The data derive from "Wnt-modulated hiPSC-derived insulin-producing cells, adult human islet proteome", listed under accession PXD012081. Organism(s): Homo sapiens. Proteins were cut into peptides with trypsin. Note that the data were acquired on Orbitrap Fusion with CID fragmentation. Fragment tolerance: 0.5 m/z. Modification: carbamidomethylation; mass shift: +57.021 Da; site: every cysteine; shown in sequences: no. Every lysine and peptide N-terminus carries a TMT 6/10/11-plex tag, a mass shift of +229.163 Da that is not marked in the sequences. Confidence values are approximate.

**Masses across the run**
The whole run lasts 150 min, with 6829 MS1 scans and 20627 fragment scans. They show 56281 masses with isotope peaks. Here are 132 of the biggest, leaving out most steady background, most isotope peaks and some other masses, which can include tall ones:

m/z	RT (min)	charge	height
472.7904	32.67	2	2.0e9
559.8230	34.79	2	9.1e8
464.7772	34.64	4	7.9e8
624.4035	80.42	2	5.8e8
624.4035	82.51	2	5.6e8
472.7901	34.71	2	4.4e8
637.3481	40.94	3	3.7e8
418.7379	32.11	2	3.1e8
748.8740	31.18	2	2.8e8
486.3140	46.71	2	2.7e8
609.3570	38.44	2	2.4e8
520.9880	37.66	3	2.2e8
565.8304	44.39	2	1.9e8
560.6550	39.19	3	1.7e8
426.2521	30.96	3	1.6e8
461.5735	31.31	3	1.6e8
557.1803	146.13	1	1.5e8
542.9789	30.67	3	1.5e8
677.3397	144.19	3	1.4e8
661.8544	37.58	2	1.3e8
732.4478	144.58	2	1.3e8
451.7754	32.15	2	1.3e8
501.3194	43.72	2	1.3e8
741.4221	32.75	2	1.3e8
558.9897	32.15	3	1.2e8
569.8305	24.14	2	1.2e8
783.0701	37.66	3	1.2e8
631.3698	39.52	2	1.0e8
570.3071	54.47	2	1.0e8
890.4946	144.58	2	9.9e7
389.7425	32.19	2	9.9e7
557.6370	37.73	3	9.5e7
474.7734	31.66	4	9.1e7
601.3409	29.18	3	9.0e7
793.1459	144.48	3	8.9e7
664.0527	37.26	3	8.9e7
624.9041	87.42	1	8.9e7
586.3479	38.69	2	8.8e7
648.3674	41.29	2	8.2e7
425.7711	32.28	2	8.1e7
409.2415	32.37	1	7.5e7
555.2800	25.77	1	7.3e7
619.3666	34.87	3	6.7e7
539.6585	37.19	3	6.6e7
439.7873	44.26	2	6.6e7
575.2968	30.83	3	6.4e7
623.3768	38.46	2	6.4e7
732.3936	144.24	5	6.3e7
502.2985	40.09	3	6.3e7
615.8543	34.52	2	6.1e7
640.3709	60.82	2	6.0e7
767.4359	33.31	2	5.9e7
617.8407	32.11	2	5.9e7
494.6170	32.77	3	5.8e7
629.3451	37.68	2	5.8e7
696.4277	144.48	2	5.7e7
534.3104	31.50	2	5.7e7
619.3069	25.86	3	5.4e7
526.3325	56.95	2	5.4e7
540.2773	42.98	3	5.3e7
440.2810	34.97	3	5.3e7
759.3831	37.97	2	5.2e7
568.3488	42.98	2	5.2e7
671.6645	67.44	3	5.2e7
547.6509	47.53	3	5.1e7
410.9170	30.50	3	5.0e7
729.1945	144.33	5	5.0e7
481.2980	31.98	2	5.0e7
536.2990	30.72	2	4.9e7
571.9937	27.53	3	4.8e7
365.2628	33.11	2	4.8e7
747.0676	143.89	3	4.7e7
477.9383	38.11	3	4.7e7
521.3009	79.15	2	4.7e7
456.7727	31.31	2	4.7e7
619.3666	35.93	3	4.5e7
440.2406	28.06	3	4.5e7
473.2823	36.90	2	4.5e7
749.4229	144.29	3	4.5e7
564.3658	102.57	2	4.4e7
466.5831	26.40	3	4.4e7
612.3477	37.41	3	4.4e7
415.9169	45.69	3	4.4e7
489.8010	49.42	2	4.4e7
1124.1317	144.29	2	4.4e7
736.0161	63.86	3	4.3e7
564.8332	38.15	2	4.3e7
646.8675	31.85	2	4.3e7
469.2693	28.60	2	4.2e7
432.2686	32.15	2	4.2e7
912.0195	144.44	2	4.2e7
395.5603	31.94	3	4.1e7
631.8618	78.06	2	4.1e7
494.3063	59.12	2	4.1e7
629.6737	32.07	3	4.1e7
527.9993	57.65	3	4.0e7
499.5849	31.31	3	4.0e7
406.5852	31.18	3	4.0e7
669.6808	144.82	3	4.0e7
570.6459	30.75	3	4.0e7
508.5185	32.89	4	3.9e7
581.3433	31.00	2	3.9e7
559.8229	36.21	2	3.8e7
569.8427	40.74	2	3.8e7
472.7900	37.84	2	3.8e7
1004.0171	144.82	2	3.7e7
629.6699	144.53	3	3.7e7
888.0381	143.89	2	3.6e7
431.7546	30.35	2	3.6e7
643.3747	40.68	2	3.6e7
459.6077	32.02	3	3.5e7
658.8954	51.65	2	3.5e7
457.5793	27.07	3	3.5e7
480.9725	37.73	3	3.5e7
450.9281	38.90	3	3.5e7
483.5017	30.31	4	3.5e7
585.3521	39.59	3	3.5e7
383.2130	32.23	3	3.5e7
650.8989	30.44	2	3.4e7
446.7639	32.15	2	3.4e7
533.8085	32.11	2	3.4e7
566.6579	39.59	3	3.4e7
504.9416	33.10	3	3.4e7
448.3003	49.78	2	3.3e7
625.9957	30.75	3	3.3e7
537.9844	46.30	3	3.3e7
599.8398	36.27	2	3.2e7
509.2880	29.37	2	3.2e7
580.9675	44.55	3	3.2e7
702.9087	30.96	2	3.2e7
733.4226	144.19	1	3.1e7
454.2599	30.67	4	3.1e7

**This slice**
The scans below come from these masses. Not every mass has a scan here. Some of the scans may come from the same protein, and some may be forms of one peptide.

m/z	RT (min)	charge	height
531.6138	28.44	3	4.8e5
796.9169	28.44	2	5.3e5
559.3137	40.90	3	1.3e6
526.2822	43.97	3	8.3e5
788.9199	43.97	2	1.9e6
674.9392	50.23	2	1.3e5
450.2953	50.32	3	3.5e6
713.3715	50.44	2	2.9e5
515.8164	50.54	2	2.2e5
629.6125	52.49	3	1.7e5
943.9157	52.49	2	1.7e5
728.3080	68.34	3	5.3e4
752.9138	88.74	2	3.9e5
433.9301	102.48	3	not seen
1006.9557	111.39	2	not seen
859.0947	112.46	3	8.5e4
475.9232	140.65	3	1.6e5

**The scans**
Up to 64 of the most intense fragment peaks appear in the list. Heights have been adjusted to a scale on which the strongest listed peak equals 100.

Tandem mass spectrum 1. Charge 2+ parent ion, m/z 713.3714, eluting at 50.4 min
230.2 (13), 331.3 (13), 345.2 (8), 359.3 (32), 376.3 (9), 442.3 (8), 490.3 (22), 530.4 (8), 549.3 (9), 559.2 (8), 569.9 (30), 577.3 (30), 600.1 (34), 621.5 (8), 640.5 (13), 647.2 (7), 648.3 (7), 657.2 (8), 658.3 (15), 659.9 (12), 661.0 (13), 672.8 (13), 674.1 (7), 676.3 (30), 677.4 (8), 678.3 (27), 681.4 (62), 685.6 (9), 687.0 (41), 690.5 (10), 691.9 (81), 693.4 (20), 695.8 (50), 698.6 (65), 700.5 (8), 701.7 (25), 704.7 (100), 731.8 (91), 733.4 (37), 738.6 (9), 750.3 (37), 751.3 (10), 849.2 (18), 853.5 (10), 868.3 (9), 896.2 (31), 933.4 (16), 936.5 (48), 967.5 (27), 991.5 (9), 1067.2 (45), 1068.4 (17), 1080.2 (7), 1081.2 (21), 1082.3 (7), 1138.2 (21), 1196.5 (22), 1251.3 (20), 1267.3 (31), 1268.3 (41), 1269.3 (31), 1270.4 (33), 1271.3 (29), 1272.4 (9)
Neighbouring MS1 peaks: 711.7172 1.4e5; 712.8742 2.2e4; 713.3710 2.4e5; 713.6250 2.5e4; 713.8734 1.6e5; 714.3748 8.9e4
Plausible peptides:
1. EMSVGYANGIR (confidence 99%)
From: Pyruvate dehydrogenase phosphatase regulatory subunit, mitochondrial (PDPR, Q8NCN5)
Ions assigned: {"a1": 331.3, "y3": 345.2, "b1": 359.3, "y4-NH3": 442.3, "b2": 490.3, "y5": 530.4, "a3": 549.3, "b3-H2O": 559.2, "b3": 577.3, "a4": 648.3, "b4-H2O": 658.3, "b4": 676.3, "b4 M+1": 677.4, "y6": 693.4, "prec-H2O^2+": 704.7, "b5": 733.4, "y7": 750.3, "y7 M+1": 751.3, "y8": 849.2, "b6": 896.2, "y9": 936.5, "b7": 967.5, "y10": 1067.2}

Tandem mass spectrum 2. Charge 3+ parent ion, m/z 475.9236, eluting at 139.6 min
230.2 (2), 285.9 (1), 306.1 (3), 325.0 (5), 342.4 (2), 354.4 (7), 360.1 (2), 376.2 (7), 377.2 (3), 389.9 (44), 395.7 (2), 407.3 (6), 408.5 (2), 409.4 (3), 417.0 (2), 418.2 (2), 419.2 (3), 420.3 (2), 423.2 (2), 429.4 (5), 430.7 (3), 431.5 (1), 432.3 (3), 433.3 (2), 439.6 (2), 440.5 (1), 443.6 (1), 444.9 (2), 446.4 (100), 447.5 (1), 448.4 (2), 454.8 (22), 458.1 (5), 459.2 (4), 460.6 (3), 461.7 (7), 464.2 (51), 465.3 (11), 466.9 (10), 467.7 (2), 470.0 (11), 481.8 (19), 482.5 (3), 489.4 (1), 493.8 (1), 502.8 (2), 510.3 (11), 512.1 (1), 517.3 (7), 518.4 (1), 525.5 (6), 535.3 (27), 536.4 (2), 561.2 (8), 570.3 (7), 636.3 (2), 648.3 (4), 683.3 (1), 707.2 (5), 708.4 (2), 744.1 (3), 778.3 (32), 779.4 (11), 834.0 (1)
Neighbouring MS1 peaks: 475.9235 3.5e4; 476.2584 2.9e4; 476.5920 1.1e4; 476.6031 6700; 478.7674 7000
Plausible peptides:
1. FGMAAALAGTMR (confidence 99%)
From: Very long-chain specific acyl-CoA dehydrogenase, mitochondrial (ACADVL, P49748)
Ions assigned: {"y2": 306.1, "b6^2+": 389.9, "b7^2+": 446.4, "y4": 464.2, "y4 M+1": 465.3, "prec-H2O^3+": 470.0, "b8^2+": 481.8, "b9^2+": 510.3, "y5": 535.3, "y5 M+1": 536.4, "y6": 648.3, "b5": 707.2, "b5 M+1": 708.4, "b6": 778.3, "b6 M+1": 779.4}

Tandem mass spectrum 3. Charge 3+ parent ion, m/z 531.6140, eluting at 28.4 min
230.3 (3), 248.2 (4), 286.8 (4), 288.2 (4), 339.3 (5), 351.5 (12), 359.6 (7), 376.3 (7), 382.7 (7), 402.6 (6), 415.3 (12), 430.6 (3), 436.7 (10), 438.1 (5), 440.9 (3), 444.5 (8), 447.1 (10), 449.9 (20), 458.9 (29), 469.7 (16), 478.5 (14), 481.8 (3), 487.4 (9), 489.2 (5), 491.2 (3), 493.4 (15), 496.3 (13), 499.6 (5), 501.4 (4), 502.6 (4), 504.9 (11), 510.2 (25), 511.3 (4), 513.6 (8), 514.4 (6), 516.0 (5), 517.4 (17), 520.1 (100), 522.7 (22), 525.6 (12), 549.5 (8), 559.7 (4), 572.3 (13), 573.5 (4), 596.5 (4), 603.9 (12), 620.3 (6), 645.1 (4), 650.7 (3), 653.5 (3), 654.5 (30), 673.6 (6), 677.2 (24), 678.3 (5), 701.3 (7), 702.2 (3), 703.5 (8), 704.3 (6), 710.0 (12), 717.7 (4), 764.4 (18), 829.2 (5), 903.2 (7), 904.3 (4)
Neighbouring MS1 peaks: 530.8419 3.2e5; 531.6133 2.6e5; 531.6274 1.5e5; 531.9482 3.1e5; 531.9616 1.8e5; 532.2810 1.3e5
Plausible peptides:
1. TLQEQSGAM[Oxidation]NIR (confidence 99%)
From: Vacuolar protein sorting-associated protein 52 homolog (VPS52, Q8N1B4)
Ions assigned: {"y2": 288.2, "y6^2+": 339.3, "b4^2+": 351.5, "y7^2+": 382.7, "y8^2+": 447.1, "b6-H2O^2+": 449.9, "b6^2+": 458.9, "b7-H2O^2+": 478.5, "b7^2+": 487.4, "prec-H2O^3+": 525.6, "y4": 549.5, "b3": 572.3, "b3 M+1": 573.5, "y5": 620.3, "y6": 677.2, "y6 M+1": 678.3, "b11^2+": 710.0, "y7": 764.4}

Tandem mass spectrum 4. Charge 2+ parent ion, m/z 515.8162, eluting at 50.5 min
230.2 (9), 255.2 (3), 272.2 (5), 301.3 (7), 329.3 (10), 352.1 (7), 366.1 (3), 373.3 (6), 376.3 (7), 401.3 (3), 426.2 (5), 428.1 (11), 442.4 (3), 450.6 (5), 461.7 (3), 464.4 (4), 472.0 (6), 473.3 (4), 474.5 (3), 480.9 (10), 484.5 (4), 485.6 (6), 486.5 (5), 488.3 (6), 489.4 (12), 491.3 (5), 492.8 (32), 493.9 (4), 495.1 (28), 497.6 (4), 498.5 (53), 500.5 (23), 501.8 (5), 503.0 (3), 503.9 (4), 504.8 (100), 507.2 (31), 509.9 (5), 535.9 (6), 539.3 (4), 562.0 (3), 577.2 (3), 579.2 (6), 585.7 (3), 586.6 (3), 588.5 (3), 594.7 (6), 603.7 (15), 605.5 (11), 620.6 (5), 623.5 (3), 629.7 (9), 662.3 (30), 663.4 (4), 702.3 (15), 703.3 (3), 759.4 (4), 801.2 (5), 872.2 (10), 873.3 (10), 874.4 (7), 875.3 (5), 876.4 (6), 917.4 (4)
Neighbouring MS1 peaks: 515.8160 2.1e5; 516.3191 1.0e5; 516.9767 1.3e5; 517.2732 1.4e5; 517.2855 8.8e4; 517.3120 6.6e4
Plausible peptides:
1. VYLGPPR (confidence 98%)
From: Rho guanine nucleotide exchange factor 10-like protein (ARHGEF10L, Q9HCE6)
Ions assigned: {"y2-NH3": 255.2, "y2": 272.2, "a1": 301.3, "b1": 329.3, "y4": 426.2, "a2": 464.4, "prec-H2O^2+": 507.2, "y5": 539.3, "b3": 605.5, "b4": 662.3, "b4 M+1": 663.4, "y6": 702.3, "y6 M+1": 703.3, "b5": 759.4}

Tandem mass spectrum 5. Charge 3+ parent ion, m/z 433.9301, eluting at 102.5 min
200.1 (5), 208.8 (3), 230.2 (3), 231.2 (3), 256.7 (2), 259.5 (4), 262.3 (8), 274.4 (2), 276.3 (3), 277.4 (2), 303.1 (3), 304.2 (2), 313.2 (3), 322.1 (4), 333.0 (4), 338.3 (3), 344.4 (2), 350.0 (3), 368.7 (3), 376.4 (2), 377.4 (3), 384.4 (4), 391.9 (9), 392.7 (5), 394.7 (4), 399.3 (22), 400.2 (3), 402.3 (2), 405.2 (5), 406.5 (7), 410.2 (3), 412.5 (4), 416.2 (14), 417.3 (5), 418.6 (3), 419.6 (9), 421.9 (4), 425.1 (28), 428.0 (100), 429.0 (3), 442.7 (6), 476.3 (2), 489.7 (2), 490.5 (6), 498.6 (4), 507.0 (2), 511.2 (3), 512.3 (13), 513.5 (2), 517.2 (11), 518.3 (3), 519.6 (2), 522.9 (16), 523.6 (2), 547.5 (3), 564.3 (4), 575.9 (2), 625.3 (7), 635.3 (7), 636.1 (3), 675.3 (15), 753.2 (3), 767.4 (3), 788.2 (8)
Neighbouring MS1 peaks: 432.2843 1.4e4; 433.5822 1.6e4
Plausible peptides:
1. LFGQLLHSR (confidence 99%)
From: Plexin-A3 (PLXNA3, P51805)
Ions assigned: {"y2": 262.3, "y3": 399.3, "y3 M+1": 400.2, "prec-H2O^3+": 428.0, "y4": 512.3, "b3": 547.5, "y5": 625.3, "b4": 675.3}

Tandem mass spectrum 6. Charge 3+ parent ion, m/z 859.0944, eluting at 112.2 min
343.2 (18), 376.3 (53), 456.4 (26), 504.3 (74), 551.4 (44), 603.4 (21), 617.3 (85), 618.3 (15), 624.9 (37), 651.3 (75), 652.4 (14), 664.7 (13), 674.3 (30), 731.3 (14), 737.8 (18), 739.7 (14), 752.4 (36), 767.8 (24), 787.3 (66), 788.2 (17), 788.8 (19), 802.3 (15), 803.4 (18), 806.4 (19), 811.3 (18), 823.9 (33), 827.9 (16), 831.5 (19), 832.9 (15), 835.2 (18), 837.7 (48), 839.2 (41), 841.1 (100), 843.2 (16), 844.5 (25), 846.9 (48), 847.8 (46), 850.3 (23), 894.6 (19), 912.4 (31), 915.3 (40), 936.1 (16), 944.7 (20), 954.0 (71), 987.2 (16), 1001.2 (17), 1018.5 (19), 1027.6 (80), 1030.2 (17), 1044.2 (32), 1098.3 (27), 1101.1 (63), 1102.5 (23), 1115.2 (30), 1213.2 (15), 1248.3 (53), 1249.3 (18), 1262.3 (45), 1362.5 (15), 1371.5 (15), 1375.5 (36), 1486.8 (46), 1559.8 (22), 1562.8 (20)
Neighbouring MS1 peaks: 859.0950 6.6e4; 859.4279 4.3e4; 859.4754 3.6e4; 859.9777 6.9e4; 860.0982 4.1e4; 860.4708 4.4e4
Plausible peptides:
1. SNSVGIQDAFNDGSDSTFQK (confidence 99%)
From: AT-rich interactive domain-containing protein 1A (ARID1A, O14497)
Ions assigned: {"y1": 376.3, "y2": 504.3, "b4": 617.3, "b4 M+1": 618.3, "b10^2+": 624.9, "y3": 651.3, "y3 M+1": 652.4, "y10^2+": 664.7, "b5": 674.3, "y11^2+": 737.8, "b12^2+": 739.7, "y4": 752.4, "b13^2+": 767.8, "b6": 787.3, "b6 M+1": 788.2, "b14-H2O^2+": 802.3, "b14^2+": 811.3, "y5": 839.2, "b16^2+": 912.4, "b7": 915.3, "b17-H2O^2+": 954.0, "b18-H2O^2+": 1027.6, "y8": 1098.3, "b11": 1362.5}

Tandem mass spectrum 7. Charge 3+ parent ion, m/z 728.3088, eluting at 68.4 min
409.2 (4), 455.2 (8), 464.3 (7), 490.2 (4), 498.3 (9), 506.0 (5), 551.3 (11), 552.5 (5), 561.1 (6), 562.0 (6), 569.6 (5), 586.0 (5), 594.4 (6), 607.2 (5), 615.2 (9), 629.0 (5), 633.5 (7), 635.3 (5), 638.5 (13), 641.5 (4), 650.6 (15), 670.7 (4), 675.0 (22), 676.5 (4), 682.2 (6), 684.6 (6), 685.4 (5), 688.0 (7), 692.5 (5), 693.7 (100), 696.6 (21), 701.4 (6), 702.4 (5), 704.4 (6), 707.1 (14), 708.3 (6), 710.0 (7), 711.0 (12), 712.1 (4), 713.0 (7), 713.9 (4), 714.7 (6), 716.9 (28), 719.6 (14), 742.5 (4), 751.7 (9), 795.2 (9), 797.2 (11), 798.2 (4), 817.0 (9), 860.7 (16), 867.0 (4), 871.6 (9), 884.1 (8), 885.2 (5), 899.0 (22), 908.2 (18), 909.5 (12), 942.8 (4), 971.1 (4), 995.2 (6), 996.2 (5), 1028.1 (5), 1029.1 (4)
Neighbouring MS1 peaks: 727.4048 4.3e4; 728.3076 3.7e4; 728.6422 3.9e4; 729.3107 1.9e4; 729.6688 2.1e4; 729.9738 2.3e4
Plausible peptides:
1. YLECISCGSSDMSCER (confidence 99%)
From: Urokinase plasminogen activator surface receptor (PLAUR, Q03405)
Ions assigned: {"b6^2+": 498.3, "y4": 551.3, "b3": 635.3, "y11^2+": 638.5, "b9^2+": 650.6, "y5": 682.2, "b10^2+": 693.7, "b11^2+": 751.7, "b4": 795.2, "y6": 797.2, "y6 M+1": 798.2, "b12^2+": 817.0, "b13^2+": 860.7, "y7": 884.1, "y7 M+1": 885.2, "b5": 908.2, "y8": 971.1}

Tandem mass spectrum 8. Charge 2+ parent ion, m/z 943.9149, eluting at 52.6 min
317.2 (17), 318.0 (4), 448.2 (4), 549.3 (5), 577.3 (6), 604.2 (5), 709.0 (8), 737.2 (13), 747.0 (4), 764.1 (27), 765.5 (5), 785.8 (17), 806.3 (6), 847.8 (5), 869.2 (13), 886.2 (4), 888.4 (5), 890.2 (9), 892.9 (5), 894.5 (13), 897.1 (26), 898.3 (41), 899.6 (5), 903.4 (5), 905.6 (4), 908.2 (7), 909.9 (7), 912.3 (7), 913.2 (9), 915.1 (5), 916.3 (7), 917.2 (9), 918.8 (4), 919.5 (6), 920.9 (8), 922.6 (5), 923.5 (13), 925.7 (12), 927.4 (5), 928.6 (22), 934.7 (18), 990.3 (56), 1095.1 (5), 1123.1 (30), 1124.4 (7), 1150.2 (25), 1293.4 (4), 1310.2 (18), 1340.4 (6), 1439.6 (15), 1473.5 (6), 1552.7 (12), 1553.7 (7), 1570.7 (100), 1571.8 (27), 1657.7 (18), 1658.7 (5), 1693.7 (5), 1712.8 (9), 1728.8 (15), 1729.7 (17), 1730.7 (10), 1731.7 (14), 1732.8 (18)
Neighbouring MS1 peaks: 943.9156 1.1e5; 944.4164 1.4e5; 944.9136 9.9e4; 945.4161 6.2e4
Plausible peptides:
1. SPYCCPECGVLCR (confidence 99%)
From: Zinc finger protein 592 (ZNF592, Q92610)
Ions assigned: {"b1": 317.2, "y3": 448.2, "a3": 549.3, "b3": 577.3, "y5": 604.2, "b4": 737.2, "y6-NH3": 747.0, "y6": 764.1, "y12^2+": 785.8, "a5": 869.2, "b5": 897.1, "prec-H2O^2+": 934.7, "y8": 990.3, "b7": 1123.1, "y9": 1150.2, "y10-NH3": 1293.4, "y10": 1310.2, "b9": 1340.4, "b10": 1439.6, "y11": 1473.5, "b11": 1552.7, "b11 M+1": 1553.7, "y12": 1570.7, "y12 M+1": 1571.8}

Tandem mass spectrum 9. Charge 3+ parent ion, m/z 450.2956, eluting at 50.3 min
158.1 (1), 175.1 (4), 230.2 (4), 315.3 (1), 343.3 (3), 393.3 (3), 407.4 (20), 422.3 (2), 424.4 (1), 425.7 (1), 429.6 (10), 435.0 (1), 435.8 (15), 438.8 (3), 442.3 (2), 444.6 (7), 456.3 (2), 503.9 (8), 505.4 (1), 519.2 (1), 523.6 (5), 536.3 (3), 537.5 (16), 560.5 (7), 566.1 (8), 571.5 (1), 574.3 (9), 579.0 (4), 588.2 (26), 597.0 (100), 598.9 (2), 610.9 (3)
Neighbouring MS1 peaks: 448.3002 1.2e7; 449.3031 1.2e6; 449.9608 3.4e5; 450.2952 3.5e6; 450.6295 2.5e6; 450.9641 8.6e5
Plausible peptides:
1. LIKPYTR (confidence 98%)
From: COP9 signalosome complex subunit 2 (COPS2, P61201)
Ions assigned: {"y1": 175.1, "b1": 343.3, "b3^2+": 407.4, "y3-NH3": 422.3, "y6^2+": 503.9, "y4": 536.3, "b5^2+": 537.5, "b6-H2O^2+": 579.0, "b6^2+": 588.2}

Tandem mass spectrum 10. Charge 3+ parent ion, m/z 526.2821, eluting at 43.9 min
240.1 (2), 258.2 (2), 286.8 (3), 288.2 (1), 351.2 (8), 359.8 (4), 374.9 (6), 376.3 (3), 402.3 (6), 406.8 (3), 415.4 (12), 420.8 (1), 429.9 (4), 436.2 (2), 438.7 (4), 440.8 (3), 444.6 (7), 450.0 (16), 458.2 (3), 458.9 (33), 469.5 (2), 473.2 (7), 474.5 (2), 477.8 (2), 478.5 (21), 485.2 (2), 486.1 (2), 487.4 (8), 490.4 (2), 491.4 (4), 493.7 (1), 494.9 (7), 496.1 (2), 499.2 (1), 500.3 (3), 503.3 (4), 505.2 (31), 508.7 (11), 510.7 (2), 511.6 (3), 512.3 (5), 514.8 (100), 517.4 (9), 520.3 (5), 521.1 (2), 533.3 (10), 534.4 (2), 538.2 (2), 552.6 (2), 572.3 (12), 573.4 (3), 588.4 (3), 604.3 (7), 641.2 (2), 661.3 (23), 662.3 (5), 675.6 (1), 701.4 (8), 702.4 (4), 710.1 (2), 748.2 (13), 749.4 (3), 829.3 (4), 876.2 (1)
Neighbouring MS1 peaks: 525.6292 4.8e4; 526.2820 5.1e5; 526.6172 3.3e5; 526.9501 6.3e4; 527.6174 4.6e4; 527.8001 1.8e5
Relative to scan 3, the neutral mass is about 16.00 Da lighter. Recurring here: that scan's b3, b4^2+, b6^2+ and b7^2+. Moved by the same mass, divided by the ion's charge: that scan's y4 to 533.3, y5 to 604.3, y6 to 661.3, y7 to 748.2, y7^2+ to 374.9.
Plausible peptides:
1. TLQEQSGAMNIR (confidence 99%)
From: Vacuolar protein sorting-associated protein 52 homolog (VPS52, Q8N1B4)
Ions assigned: {"b4^2+": 351.2, "y7^2+": 374.9, "y3": 402.3, "b5^2+": 415.4, "y8^2+": 438.7, "b6-H2O^2+": 450.0, "b6^2+": 458.9, "b7-H2O^2+": 478.5, "b7^2+": 487.4, "y9^2+": 503.3, "y4": 533.3, "y4 M+1": 534.4, "b3": 572.3, "b3 M+1": 573.4, "y5": 604.3, "y6": 661.3, "y6 M+1": 662.3, "b4": 701.4, "b4 M+1": 702.4, "y7": 748.2, "y7 M+1": 749.4}

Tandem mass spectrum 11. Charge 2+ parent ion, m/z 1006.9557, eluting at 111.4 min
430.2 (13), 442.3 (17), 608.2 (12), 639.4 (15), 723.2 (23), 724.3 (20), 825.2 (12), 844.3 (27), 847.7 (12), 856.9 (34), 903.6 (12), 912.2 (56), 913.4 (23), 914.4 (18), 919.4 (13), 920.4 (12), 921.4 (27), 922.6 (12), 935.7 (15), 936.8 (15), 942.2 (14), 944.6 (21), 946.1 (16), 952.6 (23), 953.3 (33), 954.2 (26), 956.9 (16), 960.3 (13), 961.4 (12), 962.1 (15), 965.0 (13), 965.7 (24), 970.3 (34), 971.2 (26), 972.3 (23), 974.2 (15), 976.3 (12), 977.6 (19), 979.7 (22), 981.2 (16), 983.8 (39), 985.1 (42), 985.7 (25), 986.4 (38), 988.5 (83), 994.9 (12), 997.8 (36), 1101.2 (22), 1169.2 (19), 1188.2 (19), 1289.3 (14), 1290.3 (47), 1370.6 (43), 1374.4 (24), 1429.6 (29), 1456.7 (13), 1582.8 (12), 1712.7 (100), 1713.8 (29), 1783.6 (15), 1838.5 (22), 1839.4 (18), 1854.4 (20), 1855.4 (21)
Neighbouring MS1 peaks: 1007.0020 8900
Plausible peptides:
1. APWMEQEGSEYWDR (confidence 99%)
From: HLA class I histocompatibility antigen, alpha chain E (HLA-E, P13747)
Ions assigned: {"y4": 639.4, "b5": 844.3, "y13^2+": 856.9, "y7": 912.2, "prec-H2O^2+": 997.8, "b7": 1101.2, "y9": 1169.2, "b10": 1374.4, "y11": 1429.6, "y13": 1712.7, "y13 M+1": 1713.8, "b13": 1838.5, "b13 M+1": 1839.4}

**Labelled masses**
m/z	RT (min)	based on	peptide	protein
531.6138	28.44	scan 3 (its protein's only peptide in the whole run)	TLQEQSGAM[Oxidation]NIR	VPS52 (rests on one peptide)
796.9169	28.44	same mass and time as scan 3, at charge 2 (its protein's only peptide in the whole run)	TLQEQSGAM[Oxidation]NIR	VPS52 (rests on one peptide)
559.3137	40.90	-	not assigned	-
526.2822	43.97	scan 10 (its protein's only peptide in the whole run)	TLQEQSGAMNIR	VPS52 (rests on one peptide)
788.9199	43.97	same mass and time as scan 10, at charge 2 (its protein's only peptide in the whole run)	TLQEQSGAMNIR	VPS52 (rests on one peptide)
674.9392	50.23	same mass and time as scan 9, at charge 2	LIKPYTR	COPS2
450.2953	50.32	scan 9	LIKPYTR	COPS2
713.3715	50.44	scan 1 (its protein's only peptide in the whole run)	EMSVGYANGIR	PDPR (rests on one peptide)
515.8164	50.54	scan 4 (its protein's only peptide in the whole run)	VYLGPPR	ARHGEF10L (rests on one peptide)
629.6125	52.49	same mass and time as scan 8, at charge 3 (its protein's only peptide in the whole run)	SPYCCPECGVLCR	ZNF592 (rests on one peptide)
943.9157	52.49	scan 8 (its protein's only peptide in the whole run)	SPYCCPECGVLCR	ZNF592 (rests on one peptide)
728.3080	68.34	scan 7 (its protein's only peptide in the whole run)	YLECISCGSSDMSCER	PLAUR (rests on one peptide)
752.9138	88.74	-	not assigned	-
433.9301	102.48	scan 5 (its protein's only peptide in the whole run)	LFGQLLHSR	PLXNA3 (rests on one peptide)
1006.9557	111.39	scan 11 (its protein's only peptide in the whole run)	APWMEQEGSEYWDR	HLA-E (rests on one peptide)
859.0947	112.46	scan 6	SNSVGIQDAFNDGSDSTFQK	ARID1A
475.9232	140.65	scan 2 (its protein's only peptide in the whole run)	FGMAAALAGTMR	ACADVL (rests on one peptide)